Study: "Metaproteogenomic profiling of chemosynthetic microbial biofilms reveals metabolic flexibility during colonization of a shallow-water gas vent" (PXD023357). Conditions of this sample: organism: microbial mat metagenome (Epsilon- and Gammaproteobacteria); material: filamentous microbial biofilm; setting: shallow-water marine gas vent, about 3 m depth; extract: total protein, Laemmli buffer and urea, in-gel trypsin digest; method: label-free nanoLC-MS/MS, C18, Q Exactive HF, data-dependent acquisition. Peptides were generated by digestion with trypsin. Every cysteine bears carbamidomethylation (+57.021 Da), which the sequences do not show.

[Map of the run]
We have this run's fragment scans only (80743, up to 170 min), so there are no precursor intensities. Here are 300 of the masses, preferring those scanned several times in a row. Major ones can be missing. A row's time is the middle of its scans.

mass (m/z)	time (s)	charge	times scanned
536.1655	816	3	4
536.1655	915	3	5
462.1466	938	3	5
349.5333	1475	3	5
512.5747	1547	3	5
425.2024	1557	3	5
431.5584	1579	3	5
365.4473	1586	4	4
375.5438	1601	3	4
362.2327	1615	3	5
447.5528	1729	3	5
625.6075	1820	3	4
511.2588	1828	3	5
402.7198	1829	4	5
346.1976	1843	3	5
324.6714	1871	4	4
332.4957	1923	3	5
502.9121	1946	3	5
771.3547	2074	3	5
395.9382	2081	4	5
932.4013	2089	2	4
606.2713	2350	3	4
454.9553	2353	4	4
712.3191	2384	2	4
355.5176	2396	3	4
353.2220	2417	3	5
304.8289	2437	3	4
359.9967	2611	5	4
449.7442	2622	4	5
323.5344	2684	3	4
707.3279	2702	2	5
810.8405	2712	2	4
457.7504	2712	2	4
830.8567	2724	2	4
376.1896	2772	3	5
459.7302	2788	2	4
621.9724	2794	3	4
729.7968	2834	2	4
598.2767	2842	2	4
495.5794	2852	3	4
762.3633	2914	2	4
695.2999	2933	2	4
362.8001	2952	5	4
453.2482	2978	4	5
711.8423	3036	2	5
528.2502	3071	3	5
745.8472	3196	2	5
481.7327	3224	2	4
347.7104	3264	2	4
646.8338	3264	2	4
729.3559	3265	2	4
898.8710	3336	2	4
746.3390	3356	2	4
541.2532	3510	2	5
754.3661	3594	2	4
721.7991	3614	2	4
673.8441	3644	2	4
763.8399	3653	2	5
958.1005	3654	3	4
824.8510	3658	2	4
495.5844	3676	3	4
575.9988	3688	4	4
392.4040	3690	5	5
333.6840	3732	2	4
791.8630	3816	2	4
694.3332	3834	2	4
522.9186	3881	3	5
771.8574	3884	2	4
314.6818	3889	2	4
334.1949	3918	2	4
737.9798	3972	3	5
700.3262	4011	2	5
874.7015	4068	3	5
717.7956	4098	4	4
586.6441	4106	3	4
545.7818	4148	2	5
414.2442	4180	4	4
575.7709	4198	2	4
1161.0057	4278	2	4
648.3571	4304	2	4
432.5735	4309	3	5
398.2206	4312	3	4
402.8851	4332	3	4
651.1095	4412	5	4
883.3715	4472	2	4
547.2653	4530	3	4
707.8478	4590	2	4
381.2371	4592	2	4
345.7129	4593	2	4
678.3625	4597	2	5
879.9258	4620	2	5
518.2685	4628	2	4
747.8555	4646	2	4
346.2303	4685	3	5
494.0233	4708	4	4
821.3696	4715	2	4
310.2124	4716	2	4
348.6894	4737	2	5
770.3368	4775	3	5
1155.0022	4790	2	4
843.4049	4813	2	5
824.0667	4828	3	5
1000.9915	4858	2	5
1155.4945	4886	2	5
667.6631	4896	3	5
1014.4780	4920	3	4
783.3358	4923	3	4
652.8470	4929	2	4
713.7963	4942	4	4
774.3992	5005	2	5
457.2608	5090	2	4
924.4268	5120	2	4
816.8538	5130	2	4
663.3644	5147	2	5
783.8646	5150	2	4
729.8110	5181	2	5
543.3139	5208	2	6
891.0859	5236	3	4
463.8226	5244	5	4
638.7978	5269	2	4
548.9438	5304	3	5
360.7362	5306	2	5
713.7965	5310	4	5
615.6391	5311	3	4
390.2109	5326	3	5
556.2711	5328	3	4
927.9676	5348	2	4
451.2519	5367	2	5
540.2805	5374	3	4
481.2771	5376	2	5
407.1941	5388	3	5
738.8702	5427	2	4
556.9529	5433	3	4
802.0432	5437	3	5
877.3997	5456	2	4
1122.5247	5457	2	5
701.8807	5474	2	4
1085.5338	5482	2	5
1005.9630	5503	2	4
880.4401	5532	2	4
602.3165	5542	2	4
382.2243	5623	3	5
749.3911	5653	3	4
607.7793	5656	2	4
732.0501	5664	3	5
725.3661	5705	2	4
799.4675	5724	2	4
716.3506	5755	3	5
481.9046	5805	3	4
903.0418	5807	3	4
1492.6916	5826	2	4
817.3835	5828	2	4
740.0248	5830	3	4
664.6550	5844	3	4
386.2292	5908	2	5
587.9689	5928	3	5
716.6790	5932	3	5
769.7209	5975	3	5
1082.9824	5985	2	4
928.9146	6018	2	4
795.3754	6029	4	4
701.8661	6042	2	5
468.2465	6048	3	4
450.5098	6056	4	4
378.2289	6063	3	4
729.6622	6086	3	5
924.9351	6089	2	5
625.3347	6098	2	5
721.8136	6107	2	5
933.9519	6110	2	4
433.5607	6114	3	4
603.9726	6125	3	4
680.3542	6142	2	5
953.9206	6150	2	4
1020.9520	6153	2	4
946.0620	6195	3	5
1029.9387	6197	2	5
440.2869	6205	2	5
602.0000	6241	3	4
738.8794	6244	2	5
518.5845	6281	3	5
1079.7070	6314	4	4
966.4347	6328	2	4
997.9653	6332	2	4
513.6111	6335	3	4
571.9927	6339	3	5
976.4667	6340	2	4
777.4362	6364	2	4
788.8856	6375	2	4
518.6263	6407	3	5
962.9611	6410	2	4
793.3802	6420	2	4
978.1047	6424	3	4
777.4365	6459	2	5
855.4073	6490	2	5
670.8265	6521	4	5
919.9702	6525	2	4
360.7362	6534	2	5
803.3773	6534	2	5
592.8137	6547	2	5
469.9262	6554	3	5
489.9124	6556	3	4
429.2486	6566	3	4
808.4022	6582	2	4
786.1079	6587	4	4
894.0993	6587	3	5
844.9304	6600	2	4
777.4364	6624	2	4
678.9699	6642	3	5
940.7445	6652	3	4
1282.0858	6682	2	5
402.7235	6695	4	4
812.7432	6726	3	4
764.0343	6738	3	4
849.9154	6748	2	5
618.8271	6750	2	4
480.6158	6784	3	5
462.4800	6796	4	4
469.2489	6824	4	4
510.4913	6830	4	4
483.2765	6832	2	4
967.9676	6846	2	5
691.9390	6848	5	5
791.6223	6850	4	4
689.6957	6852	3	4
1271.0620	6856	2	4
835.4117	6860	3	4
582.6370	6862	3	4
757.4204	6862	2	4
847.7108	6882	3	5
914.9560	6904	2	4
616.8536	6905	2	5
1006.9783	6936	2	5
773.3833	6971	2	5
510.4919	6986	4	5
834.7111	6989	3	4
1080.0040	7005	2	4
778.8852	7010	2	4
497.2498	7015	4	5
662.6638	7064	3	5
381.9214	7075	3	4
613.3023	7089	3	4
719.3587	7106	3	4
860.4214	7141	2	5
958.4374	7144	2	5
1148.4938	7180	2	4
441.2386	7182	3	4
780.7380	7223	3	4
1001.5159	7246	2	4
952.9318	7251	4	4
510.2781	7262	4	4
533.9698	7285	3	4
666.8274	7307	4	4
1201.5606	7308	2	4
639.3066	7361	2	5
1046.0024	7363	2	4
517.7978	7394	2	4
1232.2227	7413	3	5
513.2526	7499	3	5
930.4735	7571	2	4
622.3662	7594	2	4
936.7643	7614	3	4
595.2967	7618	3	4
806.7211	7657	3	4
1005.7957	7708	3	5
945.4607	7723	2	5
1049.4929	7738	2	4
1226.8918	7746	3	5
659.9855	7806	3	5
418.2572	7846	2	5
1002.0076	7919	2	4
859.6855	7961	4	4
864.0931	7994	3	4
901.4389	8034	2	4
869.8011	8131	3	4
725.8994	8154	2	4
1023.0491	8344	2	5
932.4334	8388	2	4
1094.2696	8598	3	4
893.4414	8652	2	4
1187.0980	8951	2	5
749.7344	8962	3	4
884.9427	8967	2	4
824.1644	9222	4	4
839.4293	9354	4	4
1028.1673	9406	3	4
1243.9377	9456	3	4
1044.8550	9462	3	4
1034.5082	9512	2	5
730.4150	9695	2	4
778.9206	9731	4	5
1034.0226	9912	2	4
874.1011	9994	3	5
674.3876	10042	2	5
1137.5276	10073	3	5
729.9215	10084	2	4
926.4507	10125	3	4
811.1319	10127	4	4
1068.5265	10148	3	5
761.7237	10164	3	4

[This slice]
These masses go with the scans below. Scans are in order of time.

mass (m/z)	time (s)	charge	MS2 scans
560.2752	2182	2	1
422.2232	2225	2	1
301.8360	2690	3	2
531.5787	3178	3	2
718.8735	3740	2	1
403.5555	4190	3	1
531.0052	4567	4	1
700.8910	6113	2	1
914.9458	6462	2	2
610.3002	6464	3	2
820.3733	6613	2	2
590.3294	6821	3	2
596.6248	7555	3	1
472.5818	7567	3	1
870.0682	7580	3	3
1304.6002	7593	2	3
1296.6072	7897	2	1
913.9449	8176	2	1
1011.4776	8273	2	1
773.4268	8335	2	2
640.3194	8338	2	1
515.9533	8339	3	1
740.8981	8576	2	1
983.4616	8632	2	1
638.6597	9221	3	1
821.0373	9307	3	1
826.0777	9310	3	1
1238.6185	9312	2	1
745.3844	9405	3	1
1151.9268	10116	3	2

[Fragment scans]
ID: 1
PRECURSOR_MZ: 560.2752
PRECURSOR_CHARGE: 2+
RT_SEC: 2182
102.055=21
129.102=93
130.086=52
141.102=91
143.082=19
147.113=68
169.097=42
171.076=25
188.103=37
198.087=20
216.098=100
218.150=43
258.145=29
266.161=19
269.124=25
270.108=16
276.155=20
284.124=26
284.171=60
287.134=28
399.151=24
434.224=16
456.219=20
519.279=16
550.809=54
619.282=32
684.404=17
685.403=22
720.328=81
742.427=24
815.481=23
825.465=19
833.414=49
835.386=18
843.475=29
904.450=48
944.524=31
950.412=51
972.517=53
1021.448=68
Plausible peptides:
* NTAITYGDHK: near certain, 99%
What each peak is:
129.102 y1-H2O
130.086 y1-NH3
147.113 y1
188.103 a2
198.087 b2-H2O
216.098 b2
266.161 y2-H2O
269.124 b3-H2O
270.108 b3-NH3
284.171 y2
287.134 b3
456.219 y4
619.282 y5
720.328 y6
833.414 y7
904.450 y8

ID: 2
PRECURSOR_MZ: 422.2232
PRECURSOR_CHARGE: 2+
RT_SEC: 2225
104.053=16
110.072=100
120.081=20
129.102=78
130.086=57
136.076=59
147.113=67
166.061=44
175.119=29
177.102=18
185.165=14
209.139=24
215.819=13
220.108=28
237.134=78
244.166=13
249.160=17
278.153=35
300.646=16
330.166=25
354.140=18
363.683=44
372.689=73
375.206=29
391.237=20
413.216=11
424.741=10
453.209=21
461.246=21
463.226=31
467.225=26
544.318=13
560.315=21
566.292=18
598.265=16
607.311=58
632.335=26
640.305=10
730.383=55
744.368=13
Plausible peptides:
* VHTDIMK: very likely, 85%
What each peak is:
104.053 imm(M)
110.072 imm(H)
129.102 y1-H2O
130.086 y1-NH3
147.113 y1
209.139 a2
237.134 b2
278.153 y2
330.166 int. TDI
354.140 int. HTD
363.683 y6-H2O++
372.689 y6++
391.237 y3
413.216 precursor-H2O++
453.209 b4
467.225 int. HTDI
566.292 b5
607.311 y5
744.368 y6

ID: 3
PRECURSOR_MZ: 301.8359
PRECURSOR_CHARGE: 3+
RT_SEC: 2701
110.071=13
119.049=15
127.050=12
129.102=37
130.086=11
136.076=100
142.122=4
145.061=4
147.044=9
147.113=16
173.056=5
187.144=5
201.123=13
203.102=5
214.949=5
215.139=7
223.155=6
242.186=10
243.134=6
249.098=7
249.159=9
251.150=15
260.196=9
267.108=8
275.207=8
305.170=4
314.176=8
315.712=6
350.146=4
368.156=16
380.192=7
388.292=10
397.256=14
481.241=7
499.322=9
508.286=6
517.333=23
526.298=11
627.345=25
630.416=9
Plausible peptides:
* YLTEHLK: near certain, 99%
What each peak is:
110.071 imm(H)
129.102 y1-H2O
130.086 y1-NH3
136.076 imm(Y)
147.113 y1
187.144 int. LT-CO
215.139 int. LT
223.155 int. HL-CO
242.186 y2-H2O
249.098 int. EH-H2O
249.159 a2
251.150 int. HL
260.196 y2
267.108 int. EH
305.170 y5-H2O++
314.176 y5++
350.146 int. TEH-H2O
368.156 int. TEH
380.192 int. EHL
397.256 y3
481.241 int. LTEH
508.286 y4-H2O
526.298 y4
627.345 y5

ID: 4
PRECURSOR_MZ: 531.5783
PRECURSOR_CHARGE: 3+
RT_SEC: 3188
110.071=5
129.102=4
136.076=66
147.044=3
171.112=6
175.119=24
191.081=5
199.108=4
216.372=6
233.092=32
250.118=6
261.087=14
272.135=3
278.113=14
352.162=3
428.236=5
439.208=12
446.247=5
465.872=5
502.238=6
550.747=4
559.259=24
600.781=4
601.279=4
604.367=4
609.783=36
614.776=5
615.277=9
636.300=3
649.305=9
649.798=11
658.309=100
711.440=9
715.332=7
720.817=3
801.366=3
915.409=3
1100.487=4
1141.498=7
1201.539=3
Plausible peptides:
* YNPTNANWADRDR: near certain, 99%
What each peak is:
136.076 imm(Y)
171.112 int. PT-CO
175.119 y1
199.108 int. PT
250.118 a2
261.087 b2-NH3
272.135 y2-H2O
278.113 b2
428.236 y3-H2O
439.208 y11+++
446.247 y3
502.238 y8++
550.747 y9-NH3++
559.259 y9++
600.781 y10-H2O++
601.279 y10-H2O++ isotope
609.783 y10++
649.305 y11-H2O++
649.798 y11-NH3++
658.309 y11++
715.332 y12++
801.366 y6-NH3
915.409 y7-NH3
1100.487 y9-NH3
1201.539 y10-NH3

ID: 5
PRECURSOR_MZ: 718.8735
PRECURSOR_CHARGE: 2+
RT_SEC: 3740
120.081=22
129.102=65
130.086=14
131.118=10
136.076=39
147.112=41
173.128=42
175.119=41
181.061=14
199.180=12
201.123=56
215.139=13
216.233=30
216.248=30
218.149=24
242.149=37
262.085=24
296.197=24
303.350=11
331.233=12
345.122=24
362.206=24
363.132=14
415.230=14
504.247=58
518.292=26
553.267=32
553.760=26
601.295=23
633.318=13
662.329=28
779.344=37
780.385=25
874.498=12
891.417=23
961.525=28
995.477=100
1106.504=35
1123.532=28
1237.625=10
Plausible peptides:
* ISLQSQFDNEKK: near certain, 99%
What each peak is:
120.081 imm(F)
129.102 y1-H2O
130.086 y1-NH3
147.112 y1
173.128 a2
201.123 b2
242.149 int. LQ
296.197 b3-H2O
518.292 y4
553.267 y9-H2O++
553.760 y9-NH3++
633.318 y5
662.329 y11++
780.385 y6
891.417 y7-NH3
995.477 y8
1106.504 y9-NH3
1123.532 y9

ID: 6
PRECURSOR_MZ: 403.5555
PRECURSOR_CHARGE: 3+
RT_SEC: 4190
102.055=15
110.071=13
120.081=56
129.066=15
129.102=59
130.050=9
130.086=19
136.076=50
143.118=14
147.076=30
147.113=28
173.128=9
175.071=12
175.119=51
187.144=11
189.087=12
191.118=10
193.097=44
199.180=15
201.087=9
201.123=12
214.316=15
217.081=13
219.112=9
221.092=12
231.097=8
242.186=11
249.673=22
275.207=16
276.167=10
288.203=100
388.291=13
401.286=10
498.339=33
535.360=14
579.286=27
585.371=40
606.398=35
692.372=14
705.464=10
Plausible peptides:
* SSEEAVAFLKK: near certain, 99%
What each peak is:
102.055 imm(E)
120.081 imm(F)
129.102 y1-H2O
130.086 y1-NH3
147.076 a2
147.113 y1
175.071 b2
275.207 y2
388.291 y3
535.360 y4
606.398 y5
705.464 y6

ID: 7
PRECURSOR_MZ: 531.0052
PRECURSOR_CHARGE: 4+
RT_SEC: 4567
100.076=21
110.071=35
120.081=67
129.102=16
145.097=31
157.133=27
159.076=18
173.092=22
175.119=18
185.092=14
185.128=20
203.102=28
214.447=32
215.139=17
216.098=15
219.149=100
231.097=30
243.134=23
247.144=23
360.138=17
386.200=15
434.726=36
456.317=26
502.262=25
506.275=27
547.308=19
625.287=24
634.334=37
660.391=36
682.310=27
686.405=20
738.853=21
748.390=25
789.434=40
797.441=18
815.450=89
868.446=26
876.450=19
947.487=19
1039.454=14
Plausible peptides:
* ATTEEILNHDEPHQMLSR: near certain, 99%
What each peak is:
110.071 imm(H)
145.097 a2
173.092 b2
175.119 y1
360.138 int. TEE
386.200 y6++
434.726 y7++
506.275 y4
625.287 y10++
634.334 y5
682.310 y11++
738.853 y12++
868.446 y7

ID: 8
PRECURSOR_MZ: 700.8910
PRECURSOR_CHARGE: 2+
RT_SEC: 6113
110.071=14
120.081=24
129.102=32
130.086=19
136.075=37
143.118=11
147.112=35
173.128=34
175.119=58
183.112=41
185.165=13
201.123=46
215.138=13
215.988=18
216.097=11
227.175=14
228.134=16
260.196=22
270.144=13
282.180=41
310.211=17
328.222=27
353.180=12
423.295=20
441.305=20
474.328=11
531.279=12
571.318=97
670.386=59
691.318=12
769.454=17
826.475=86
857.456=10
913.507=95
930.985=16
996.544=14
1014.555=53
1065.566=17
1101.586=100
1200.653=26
Plausible peptides:
* VTVSTSGVVPALDR: near certain, 99%
What each peak is:
173.128 a2
175.119 y1
183.112 b2-H2O
201.123 b2
282.180 b3-H2O
571.318 y5
670.386 y6
769.454 y7
826.475 y8
913.507 y9
996.544 y10-H2O
1014.555 y10
1101.586 y11
1200.653 y12

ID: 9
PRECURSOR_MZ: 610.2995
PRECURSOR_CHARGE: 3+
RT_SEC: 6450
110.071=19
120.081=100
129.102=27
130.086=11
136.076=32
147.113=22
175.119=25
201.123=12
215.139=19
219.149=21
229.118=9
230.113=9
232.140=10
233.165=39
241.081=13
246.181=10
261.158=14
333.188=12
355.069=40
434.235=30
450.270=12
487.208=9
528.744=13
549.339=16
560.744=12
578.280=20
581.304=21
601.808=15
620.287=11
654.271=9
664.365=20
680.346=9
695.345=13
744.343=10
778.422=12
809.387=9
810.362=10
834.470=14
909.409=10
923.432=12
Plausible peptides:
* FLDTSLTQNNNFTTGR: near certain, 99%
What each peak is:
120.081 imm(F)
175.119 y1
232.140 y2
233.165 a2
261.158 b2
333.188 y3
434.235 y4
581.304 y5
695.345 y6
809.387 y7
923.432 y8

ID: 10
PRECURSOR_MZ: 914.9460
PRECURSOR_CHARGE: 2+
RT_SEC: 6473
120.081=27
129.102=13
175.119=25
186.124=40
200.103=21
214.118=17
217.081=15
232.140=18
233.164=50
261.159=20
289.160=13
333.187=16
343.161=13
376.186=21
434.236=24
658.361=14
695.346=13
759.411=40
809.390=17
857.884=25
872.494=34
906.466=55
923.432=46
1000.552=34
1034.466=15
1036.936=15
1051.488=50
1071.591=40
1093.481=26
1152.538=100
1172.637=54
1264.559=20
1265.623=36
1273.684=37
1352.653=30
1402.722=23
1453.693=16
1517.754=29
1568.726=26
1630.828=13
The same neutral mass as scan 9, in a different charge state and at about the same time. The peaks in common include that scan's b2, y1, y2, y3, y4, y6, y7 and y8.
Plausible peptides:
* FLDTSLTQNNNFTTGR: near certain, 99%
What each peak is:
120.081 imm(F)
175.119 y1
217.081 int. DT
232.140 y2
233.164 a2
261.159 b2
333.187 y3
376.186 b3
434.236 y4
695.346 y6
809.390 y7
923.432 y8
1034.466 y9-NH3
1051.488 y9
1152.538 y10
1265.623 y11
1352.653 y12
1453.693 y13
1568.726 y14

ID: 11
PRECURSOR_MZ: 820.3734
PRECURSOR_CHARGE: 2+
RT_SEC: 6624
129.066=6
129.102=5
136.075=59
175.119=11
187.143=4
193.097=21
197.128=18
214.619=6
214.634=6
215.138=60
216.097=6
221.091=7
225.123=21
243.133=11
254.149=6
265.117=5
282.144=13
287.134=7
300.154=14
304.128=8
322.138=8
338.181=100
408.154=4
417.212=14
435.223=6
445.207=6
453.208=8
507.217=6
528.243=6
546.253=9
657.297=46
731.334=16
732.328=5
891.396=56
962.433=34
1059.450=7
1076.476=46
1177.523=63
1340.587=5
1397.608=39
Plausible peptides:
* EIGYTNAAYGFDYR: near certain, 99%
What each peak is:
136.075 imm(Y)
175.119 y1
193.097 int. GY-CO
215.138 a2
216.097 int. TN
221.091 int. GY
225.123 b2-H2O
243.133 b2
265.117 int. YT
282.144 b3-H2O
287.134 int. TNA
300.154 b3
304.128 int. GYT-H2O
322.138 int. GYT
338.181 y2
435.223 int. IGYT
445.207 b4-H2O
453.208 y3
546.253 b5-H2O
657.297 y5
731.334 b7-H2O
891.396 y7
962.433 y8
1059.450 y9-NH3
1076.476 y9
1177.523 y10
1340.587 y11
1397.608 y12

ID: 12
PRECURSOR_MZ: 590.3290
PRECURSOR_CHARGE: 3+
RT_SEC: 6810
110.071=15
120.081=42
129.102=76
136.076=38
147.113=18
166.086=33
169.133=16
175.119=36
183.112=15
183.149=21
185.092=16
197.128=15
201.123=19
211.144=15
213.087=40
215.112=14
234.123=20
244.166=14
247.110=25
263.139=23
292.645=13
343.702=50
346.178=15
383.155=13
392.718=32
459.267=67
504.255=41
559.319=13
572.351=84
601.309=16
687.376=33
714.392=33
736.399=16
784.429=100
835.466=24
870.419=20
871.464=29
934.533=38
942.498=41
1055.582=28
Plausible peptides: no reliable match

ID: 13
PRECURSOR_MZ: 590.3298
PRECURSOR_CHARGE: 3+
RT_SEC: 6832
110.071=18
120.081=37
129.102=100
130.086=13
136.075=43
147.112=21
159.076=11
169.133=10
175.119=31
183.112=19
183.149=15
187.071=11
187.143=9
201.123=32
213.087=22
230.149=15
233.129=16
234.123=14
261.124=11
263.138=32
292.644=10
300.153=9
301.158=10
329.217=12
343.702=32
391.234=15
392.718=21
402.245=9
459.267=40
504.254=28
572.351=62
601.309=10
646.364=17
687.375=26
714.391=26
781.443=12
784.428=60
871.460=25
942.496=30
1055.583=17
Plausible peptides: none found

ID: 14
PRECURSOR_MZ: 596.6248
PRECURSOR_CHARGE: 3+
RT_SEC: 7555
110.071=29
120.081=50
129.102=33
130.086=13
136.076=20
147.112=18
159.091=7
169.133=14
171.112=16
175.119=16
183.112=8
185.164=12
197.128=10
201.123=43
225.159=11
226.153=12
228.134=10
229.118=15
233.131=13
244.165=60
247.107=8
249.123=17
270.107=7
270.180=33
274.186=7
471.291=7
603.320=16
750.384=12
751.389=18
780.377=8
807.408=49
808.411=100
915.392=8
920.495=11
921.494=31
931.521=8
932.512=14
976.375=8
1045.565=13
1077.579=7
Plausible peptides:
* VEDDFHNFEALNLPK: very likely, 90%
What each peak is:
110.071 imm(H)
120.081 imm(F)
129.102 y1-H2O
130.086 y1-NH3
147.112 y1
201.123 a2
226.153 y2-H2O
229.118 b2
244.165 y2
471.291 y4
780.377 y13++
931.521 y8
1045.565 y9
Another precursor seems to contribute: LGVIGFGNIGSR, charge 2, m/z 595.34; its peaks: b2 171.112, y1 175.119, b3 270.180, y6 603.320, y7 750.384, y8 807.408, y9 920.495

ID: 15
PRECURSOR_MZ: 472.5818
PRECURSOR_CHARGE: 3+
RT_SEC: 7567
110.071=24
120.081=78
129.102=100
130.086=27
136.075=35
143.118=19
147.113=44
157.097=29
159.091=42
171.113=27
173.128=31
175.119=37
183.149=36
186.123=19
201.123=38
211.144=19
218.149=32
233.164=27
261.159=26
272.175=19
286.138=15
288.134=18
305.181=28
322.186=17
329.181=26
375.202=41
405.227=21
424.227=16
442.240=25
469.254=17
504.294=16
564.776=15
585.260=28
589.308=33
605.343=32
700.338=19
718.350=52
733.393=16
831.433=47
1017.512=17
Plausible peptides:
* LGVEWIEFHTGK: near certain, 99%
What each peak is:
110.071 imm(H)
120.081 imm(F)
129.102 y1-H2O
130.086 y1-NH3
143.118 a2
147.113 y1
157.097 int. GV
159.091 imm(W)
171.113 b2
186.123 y2-H2O
286.138 int. GVE
305.181 y3
424.227 y4-H2O
442.240 y4
564.776 y9-H2O++
589.308 y5
700.338 y6-H2O
718.350 y6
831.433 y7
1017.512 y8

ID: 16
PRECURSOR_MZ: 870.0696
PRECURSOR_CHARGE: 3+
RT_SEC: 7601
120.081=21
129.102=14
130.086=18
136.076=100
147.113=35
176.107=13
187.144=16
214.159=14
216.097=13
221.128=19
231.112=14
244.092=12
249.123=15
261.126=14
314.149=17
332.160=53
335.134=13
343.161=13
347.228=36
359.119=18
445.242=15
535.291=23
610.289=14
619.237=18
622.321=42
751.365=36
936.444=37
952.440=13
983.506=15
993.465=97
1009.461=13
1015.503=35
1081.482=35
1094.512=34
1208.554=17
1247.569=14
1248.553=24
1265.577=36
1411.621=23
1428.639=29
Plausible peptides:
* FTTIM[Oxidation]LDNEVYGNTGGQESGMSIK: near certain, 99%
What each peak is:
120.081 imm(F)
129.102 y1-H2O
130.086 y1-NH3
136.076 imm(Y)
147.113 y1
216.097 int. NT
221.128 a2
231.112 b2-H2O
244.092 int. NE
249.123 b2
261.126 int. IM[Oxidation]
332.160 b3-H2O
335.134 int. YGN
343.161 int. LDN
347.228 y3
359.119 int. DNE
445.242 b4-H2O
535.291 y5
610.289 b5
622.321 y6
751.365 y7
936.444 y9
952.440 b8
993.465 y10
1081.482 b9
1094.512 y11
1208.554 y12
1247.569 y13-H2O
1248.553 y13-NH3
1265.577 y13
1411.621 y14-NH3
1428.639 y14

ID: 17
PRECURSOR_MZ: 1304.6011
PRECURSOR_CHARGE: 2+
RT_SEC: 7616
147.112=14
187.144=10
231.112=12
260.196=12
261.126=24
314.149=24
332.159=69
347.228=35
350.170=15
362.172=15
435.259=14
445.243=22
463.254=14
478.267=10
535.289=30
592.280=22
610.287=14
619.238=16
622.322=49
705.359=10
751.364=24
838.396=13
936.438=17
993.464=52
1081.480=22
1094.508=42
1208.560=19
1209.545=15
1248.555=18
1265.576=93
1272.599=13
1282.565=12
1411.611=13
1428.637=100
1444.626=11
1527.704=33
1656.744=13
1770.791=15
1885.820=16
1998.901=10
The same neutral mass as scan 16, in a different charge state and at about the same time. The peaks in common include that scan's y6, y7, y9, y10, y11, y12, y13 and y14.
Plausible peptides:
* FTTIM[Oxidation]LDNEVYGNTGGQESGMSIK: near certain, 99%
What each peak is:
147.112 y1
231.112 b2-H2O
260.196 y2
261.126 int. IM[Oxidation]
332.159 b3-H2O
347.228 y3
350.170 b3
362.172 int. TIM[Oxidation]
435.259 a4
445.243 b4-H2O
463.254 b4
478.267 y4
535.289 y5
592.280 b5-H2O
610.287 b5
622.322 y6
705.359 b6-H2O
751.364 y7
838.396 b7
936.438 y9
993.464 y10
1081.480 b9
1094.508 y11
1208.560 y12
1248.555 y13-NH3
1265.576 y13
1272.599 precursor-CH4SO++
1411.611 y14-NH3
1428.637 y14
1527.704 y15
1656.744 y16
1770.791 y17
1885.820 y18
1998.901 y19

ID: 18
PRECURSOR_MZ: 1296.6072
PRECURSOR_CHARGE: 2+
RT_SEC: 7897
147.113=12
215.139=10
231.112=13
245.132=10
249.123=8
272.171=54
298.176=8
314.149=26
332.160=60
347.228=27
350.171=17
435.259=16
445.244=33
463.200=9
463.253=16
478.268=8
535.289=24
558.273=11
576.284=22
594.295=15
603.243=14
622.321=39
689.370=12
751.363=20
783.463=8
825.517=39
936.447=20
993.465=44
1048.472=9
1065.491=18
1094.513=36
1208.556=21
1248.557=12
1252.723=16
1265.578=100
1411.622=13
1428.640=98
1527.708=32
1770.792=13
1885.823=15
Relative to scan 16, this peptide measures about 15.99 Da lighter. Shared peaks include that scan's y5, y6, y7, y10, y11, y12, y13 and y14. Moved by the same mass: scan 16's b5 to 594.295, b8 to 936.447, b9 to 1065.491.
Plausible peptides:
* FTTIMLDNEVYGNTGGQESGMSIK: near certain, 99%
What each peak is:
147.113 y1
215.139 int. TI
231.112 b2-H2O
245.132 int. IM
249.123 b2
332.160 b3-H2O
347.228 y3
350.171 b3
435.259 a4
445.244 b4-H2O
463.253 b4
478.268 y4
535.289 y5
576.284 b5-H2O
594.295 b5
622.321 y6
689.370 b6-H2O
751.363 y7
936.447 b8
993.465 y10
1048.472 b9-NH3
1065.491 b9
1094.513 y11
1208.556 y12
1248.557 y13-NH3
1265.578 y13
1411.622 y14-NH3
1428.640 y14
1527.708 y15
1770.792 y17
1885.823 y18

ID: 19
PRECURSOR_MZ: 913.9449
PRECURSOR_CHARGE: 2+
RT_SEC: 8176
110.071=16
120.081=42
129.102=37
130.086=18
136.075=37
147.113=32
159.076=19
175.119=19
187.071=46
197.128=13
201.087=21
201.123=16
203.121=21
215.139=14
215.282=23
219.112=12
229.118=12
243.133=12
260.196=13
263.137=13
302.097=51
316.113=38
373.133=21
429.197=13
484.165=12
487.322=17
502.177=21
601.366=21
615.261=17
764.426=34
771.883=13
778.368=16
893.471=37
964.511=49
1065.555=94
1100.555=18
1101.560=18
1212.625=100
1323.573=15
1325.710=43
Plausible peptides: unknown

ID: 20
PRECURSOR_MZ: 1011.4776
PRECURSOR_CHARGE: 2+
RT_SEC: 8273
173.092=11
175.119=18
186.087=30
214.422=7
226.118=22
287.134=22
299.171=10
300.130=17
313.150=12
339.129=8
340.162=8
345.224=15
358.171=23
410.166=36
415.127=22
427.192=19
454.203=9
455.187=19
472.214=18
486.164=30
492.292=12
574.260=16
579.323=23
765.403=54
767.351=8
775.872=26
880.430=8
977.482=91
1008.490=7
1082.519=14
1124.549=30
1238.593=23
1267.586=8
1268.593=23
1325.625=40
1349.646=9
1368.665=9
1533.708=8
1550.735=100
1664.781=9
Plausible peptides:
* TANANPQSNFPDWSFGLR: near certain, 99%
What each peak is:
173.092 b2
175.119 y1
186.087 int. AN
226.118 int. PQ
287.134 b3
300.130 int. NAN
313.150 int. PQS
340.162 b4-H2O
345.224 y3
358.171 b4
427.192 int. NPQS
454.203 b5-H2O
455.187 b5-NH3
472.214 b5
492.292 y4
574.260 int. PQSNF
579.323 y5
765.403 y6
767.351 y13-NH3++
775.872 y13++
880.430 y7
977.482 y8
1124.549 y9
1238.593 y10
1325.625 y11
1533.708 y13-NH3
1550.735 y13
1664.781 y14

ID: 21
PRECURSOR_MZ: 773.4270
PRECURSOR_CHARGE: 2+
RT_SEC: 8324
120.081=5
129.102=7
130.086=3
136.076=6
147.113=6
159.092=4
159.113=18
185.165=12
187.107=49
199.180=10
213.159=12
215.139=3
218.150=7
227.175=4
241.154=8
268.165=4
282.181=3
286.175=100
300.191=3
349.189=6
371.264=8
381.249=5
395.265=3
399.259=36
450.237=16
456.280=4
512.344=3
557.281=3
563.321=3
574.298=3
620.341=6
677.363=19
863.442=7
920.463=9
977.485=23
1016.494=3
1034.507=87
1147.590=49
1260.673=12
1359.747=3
Plausible peptides:
* SVVIIGGGWGGLTMAK: near certain, 99%
What each peak is:
129.102 y1-H2O
130.086 y1-NH3
147.113 y1
159.092 imm(W)
159.113 a2
185.165 int. VI-CO
187.107 b2
199.180 int. II-CO
213.159 int. VI
215.139 int. LT
218.150 y2
227.175 int. II
268.165 b3-H2O
286.175 b3
349.189 y3
371.264 a4
381.249 b4-H2O
399.259 b4
450.237 y4
512.344 b5
563.321 y5
574.298 y12++
620.341 y6
677.363 y7
863.442 y8
920.463 y9
977.485 y10
1016.494 y11-H2O
1034.507 y11
1147.590 y12
1260.673 y13
1359.747 y14

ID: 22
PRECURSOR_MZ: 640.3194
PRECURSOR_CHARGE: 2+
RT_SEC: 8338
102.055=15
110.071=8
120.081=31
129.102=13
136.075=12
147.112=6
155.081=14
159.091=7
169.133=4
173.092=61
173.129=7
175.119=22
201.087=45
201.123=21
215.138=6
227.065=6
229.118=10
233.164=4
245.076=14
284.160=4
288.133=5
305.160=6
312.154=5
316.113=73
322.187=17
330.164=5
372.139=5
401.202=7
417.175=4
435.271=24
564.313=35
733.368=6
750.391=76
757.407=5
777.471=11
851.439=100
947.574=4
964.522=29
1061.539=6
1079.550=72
Plausible peptides:
* AEDLTWEIFR: near certain, 99%
What each peak is:
102.055 imm(E)
120.081 imm(F)
159.091 imm(W)
173.092 a2
175.119 y1
201.087 b2
201.123 int. DL-CO
215.138 int. LT
227.065 int. ED-H2O
229.118 int. DL
245.076 int. ED
288.133 int. TW
305.160 y2-NH3
312.154 int. DLT-H2O
316.113 b3
322.187 y2
330.164 int. DLT
417.175 int. TWE
435.271 y3
564.313 y4
733.368 y5-NH3
750.391 y5
851.439 y6
964.522 y7
1061.539 y8-H2O
1079.550 y8

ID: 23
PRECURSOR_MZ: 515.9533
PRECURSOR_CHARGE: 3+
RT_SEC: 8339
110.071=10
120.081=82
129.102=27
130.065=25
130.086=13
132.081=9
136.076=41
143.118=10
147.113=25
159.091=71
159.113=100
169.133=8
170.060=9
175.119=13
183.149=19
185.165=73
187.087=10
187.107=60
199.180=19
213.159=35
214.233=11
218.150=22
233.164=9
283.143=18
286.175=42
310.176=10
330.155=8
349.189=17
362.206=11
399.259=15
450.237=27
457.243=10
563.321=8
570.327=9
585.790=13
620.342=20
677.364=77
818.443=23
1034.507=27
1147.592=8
Same neutral mass as scan 21, in a different charge state and at about the same time. Shared peaks include that scan's y2, y3, y4, y5, y6, y7, y11 and y12.
Plausible peptides:
* SVVIIGGGWGGLTMAK: near certain, 99%
What each peak is:
129.102 y1-H2O
130.086 y1-NH3
147.113 y1
159.091 imm(W)
159.113 a2
185.165 int. VI-CO
187.107 b2
213.159 int. VI
218.150 y2
286.175 b3
349.189 y3
399.259 b4
450.237 y4
563.321 y5
620.342 y6
677.364 y7
1034.507 y11
1147.592 y12

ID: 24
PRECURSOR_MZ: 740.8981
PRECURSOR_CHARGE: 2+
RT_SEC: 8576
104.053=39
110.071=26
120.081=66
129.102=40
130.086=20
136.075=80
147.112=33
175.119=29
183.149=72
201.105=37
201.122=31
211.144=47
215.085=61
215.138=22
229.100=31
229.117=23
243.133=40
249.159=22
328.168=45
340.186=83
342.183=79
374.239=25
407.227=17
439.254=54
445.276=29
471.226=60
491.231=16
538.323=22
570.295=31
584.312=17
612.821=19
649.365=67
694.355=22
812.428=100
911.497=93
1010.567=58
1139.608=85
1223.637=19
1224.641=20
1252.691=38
Plausible peptides:
* MPLEVVYGFANLK: toss-up, 50%
* MPIEVVYGFANLK: toss-up, 50%
What each peak is for the first candidate:
104.053 imm(M)
120.081 imm(F)
129.102 y1-H2O
130.086 y1-NH3
136.075 imm(Y)
147.112 y1
183.149 int. PL-CO
201.105 a2
201.122 int. EV-CO
211.144 int. PL
215.138 int. LE-CO
229.100 b2
229.117 int. EV
243.133 int. LE
340.186 int. PLE
342.183 b3
374.239 y3
439.254 int. PLEV
445.276 y4
471.226 b4
538.323 int. PLEVV
570.295 b5
649.365 y6
812.428 y7
911.497 y8
1010.567 y9
1139.608 y10
1252.691 y11

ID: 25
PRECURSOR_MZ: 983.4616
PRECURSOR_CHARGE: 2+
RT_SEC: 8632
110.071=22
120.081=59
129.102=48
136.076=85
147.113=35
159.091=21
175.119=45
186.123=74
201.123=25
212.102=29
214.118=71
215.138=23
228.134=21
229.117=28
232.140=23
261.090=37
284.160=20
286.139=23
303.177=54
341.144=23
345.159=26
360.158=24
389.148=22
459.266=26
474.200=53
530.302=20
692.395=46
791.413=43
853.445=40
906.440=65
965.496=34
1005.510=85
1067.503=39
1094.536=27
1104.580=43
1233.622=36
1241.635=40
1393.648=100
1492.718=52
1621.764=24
Plausible peptides:
* NVMEVCEVVS[Formyl]NFAGVAGR: very likely, 90%
What each peak is:
120.081 imm(F)
175.119 y1
186.123 a2
201.123 int. EV-CO
214.118 b2
228.134 int. AGV
229.117 int. EV
232.140 y2
261.090 int. ME
303.177 y3
345.159 b3
360.158 int. VME
389.148 int. EVC
459.266 y5
474.200 b4
530.302 y6
791.413 y8
906.440 y9
1005.510 y10
1104.580 y11
1233.622 y12
1393.648 y13
1492.718 y14
1621.764 y15

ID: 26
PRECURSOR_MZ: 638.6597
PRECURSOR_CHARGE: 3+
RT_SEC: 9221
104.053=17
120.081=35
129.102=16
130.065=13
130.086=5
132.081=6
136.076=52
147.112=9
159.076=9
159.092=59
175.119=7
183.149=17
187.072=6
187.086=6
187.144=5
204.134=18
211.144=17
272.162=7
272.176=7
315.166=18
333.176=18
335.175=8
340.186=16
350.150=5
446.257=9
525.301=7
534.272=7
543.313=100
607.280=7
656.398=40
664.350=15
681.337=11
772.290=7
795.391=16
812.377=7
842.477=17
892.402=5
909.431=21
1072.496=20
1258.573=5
Plausible peptides:
* KGIFSMMNYWLPLEGK: near certain, 99%
What each peak is:
104.053 imm(M)
120.081 imm(F)
129.102 y1-H2O
130.086 y1-NH3
136.076 imm(Y)
147.112 y1
159.076 int. EG-CO
159.092 imm(W)
183.149 int. LP-CO
187.072 int. EG
204.134 y2
211.144 int. LP
272.162 y5++
315.166 y3-H2O
333.176 y3
340.186 int. PLE
350.150 int. YW
446.257 y4
525.301 y5-H2O
543.313 y5
656.398 y6
664.350 b6
795.391 b7
842.477 y7
892.402 b8-NH3
909.431 b8
1072.496 b9
1258.573 b10

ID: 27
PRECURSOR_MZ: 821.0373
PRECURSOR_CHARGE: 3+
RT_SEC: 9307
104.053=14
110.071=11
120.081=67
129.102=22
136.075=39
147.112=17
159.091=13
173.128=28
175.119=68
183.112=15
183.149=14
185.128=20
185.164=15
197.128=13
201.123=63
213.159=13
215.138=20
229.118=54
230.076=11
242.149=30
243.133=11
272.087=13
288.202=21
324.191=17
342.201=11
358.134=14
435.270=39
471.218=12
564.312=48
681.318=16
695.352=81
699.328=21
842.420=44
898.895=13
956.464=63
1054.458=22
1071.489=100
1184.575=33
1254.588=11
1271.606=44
Plausible peptides:
* AVIQQDM[Oxidation]S[Formyl]DSASLDNFMEFLR: toss-up, 40%
* AVIQQDM[Oxidation]SDS[Formyl]ASLDNFMEFLR: toss-up, 40%
What each peak is for the first candidate:
104.053 imm(M)
120.081 imm(F)
173.128 int. SL-CO
175.119 y1
183.112 int. SL-H2O
185.164 int. VI-CO
201.123 int. SL
213.159 int. VI
229.118 int. LD
230.076 int. DN
242.149 int. IQ
288.202 y2
435.270 y3
564.312 y4
695.352 y5
842.420 y6
956.464 y7
1054.458 y8-NH3
1071.489 y8
1184.575 y9
1254.588 y10-NH3
1271.606 y10

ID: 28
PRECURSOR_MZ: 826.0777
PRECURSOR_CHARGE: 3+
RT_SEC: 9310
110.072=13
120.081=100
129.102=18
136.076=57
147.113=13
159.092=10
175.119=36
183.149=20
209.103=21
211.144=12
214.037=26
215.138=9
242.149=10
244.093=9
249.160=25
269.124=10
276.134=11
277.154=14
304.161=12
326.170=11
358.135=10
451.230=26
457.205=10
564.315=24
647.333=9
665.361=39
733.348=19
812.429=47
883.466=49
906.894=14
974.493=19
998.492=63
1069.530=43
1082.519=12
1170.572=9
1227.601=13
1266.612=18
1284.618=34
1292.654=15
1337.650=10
Plausible peptides:
* LYNDQVIAGFAGGTADAFTLFER: near certain, 99%
What each peak is:
120.081 imm(F)
136.076 imm(Y)
175.119 y1
215.138 int. TL
242.149 int. IAG
244.093 int. DQ
249.160 a2
276.134 int. AGF
277.154 b2
304.161 y2
358.135 int. NDQ
451.230 y3
457.205 int. NDQV
564.315 y4
665.361 y5
733.348 b6
812.429 y6
883.466 y7
974.493 b9
998.492 y8
1069.530 y9
1170.572 y10
1227.601 y11
1266.612 y12-H2O
1284.618 y12
1337.650 y13-H2O

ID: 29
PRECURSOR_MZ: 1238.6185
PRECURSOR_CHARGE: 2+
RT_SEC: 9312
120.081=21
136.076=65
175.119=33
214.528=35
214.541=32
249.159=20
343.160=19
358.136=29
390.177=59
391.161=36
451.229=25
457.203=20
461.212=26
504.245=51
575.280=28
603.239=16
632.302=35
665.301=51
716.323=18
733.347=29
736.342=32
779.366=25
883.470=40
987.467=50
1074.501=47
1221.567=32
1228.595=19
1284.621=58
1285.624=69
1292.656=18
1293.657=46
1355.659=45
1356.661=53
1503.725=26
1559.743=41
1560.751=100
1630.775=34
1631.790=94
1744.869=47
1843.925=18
The same neutral mass as scan 28, at another charge and at about the same time. Shared peaks include that scan's b6, y1, y3, y7 and y12.
Plausible peptides:
* LYNDQVIAGFAGGTADAFTLFER: very likely, 90%
What each peak is:
120.081 imm(F)
136.076 imm(Y)
175.119 y1
249.159 a2
343.160 int. DQV
358.136 int. NDQ
451.229 y3
457.203 int. NDQV
716.323 b6-NH3
733.347 b6
883.470 y7
1284.621 y12
1285.624 y12 isotope
1355.659 y13
1356.661 y13 isotope
1559.743 y15
1630.775 y16

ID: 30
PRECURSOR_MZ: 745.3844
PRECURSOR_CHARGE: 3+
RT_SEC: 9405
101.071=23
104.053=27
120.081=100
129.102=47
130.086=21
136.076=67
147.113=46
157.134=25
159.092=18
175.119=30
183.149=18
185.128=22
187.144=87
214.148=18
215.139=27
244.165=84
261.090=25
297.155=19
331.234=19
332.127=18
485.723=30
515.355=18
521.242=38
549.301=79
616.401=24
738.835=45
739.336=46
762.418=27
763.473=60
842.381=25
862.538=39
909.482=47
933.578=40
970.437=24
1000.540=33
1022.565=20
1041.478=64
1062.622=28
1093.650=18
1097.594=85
Plausible peptides:
* SM[Oxidation]TGHALGAAGAMEAVFTALAIK: near certain, 99%
What each peak is:
104.053 imm(M)
120.081 imm(F)
129.102 y1-H2O
130.086 y1-NH3
147.113 y1
157.134 int. AL-CO
185.128 int. AL
214.148 y4-NH3++
261.090 int. ME
331.234 y3
332.127 int. AME
485.723 b11++
515.355 y5
521.242 b12++
616.401 y6
763.473 y7
842.381 b9
862.538 y8
933.578 y9
970.437 b11
1000.540 y21++
1041.478 b12
1062.622 y10

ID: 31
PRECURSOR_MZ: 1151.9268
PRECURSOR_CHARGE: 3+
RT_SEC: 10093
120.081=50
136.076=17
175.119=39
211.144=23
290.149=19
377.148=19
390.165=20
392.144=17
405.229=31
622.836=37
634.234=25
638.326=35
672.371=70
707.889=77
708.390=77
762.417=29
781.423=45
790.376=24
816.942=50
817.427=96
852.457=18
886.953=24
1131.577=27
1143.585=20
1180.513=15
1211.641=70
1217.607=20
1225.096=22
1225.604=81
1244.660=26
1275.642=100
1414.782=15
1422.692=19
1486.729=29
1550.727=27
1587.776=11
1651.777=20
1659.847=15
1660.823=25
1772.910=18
Plausible peptides:
* FPIGISFPAGSGLVAFAAVTGAM[Oxidation]PLTM[Oxidation]PESVMVR: likely, 80%
* PFIGISFPAGSGLVAFAAVTGAM[Oxidation]PLTM[Oxidation]PESVMVR: long shot, 10%
What each peak is for the first candidate:
120.081 imm(F)
175.119 y1
211.144 int. PI
290.149 int. AFA
377.148 int. TGAM[Oxidation]
405.229 y3
638.326 y11++
762.417 b7
817.427 y7
1131.577 b12
1211.641 y11-CH4SO
1225.096 y24-H2O++
1225.604 y24-NH3++
1244.660 b13
1275.642 y11
1414.782 b15
1422.692 y12
1486.729 y14-CH4SO
1550.727 y14
1587.776 y15-CH4SO
1651.777 y15

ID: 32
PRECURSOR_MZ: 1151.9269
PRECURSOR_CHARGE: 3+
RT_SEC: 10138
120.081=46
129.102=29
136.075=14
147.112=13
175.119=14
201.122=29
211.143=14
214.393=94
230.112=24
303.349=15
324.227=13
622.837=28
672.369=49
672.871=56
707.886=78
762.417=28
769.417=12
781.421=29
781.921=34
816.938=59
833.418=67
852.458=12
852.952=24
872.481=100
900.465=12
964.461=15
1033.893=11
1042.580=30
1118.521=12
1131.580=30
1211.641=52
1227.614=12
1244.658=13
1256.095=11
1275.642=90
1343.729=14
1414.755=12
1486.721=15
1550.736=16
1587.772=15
Plausible peptides:
* FPIGISFPAGSGLVAFAAVTGAM[Oxidation]PLTMPESVM[Oxidation]VR: likely, 75%
* PFIGISFPAGSGLVAFAAVTGAM[Oxidation]PLTMPESVM[Oxidation]VR: long shot, 10%
What each peak is for the first candidate:
120.081 imm(F)
175.119 y1
230.112 int. TGA
672.369 y6-CH4SO
762.417 b7
769.417 y7-CH4SO
833.418 y7
900.465 y8-CH4SO
964.461 y8
1131.580 b12
1211.641 y11-CH4SO
1244.658 b13
1275.642 y11
1343.729 b14
1550.736 y14

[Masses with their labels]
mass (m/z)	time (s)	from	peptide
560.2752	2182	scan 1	NTAITYGDHK
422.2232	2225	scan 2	VHTDIMK
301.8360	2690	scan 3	YLTEHLK
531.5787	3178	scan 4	YNPTNANWADRDR
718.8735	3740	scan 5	ISLQSQFDNEKK
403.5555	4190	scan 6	SSEEAVAFLKK
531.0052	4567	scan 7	ATTEEILNHDEPHQMLSR
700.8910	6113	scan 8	VTVSTSGVVPALDR
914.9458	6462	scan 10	FLDTSLTQNNNFTTGR
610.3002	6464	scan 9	FLDTSLTQNNNFTTGR
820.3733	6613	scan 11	EIGYTNAAYGFDYR
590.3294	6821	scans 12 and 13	unassigned
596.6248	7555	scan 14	VEDDFHNFEALNLPK
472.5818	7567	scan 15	LGVEWIEFHTGK
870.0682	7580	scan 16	FTTIM[Oxidation]LDNEVYGNTGGQESGMSIK
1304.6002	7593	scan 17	FTTIM[Oxidation]LDNEVYGNTGGQESGMSIK
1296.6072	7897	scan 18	FTTIMLDNEVYGNTGGQESGMSIK
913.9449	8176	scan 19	unassigned
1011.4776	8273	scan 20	TANANPQSNFPDWSFGLR
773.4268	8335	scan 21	SVVIIGGGWGGLTMAK
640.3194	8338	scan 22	AEDLTWEIFR
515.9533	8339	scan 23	SVVIIGGGWGGLTMAK
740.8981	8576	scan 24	MPLEVVYGFANLK (I or L uncertain)
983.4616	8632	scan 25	NVMEVCEVVS[Formyl]NFAGVAGR
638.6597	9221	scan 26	KGIFSMMNYWLPLEGK
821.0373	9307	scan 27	AVIQQDM[Oxidation]S[Formyl]DSASLDNFMEFLR (site uncertain)
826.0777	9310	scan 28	LYNDQVIAGFAGGTADAFTLFER
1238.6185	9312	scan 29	LYNDQVIAGFAGGTADAFTLFER
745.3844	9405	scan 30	SM[Oxidation]TGHALGAAGAMEAVFTALAIK
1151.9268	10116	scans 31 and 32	FPIGISFPAGSGLVAFAAVTGAM[Oxidation]PLTM[Oxidation]PESVMVR (uncertain)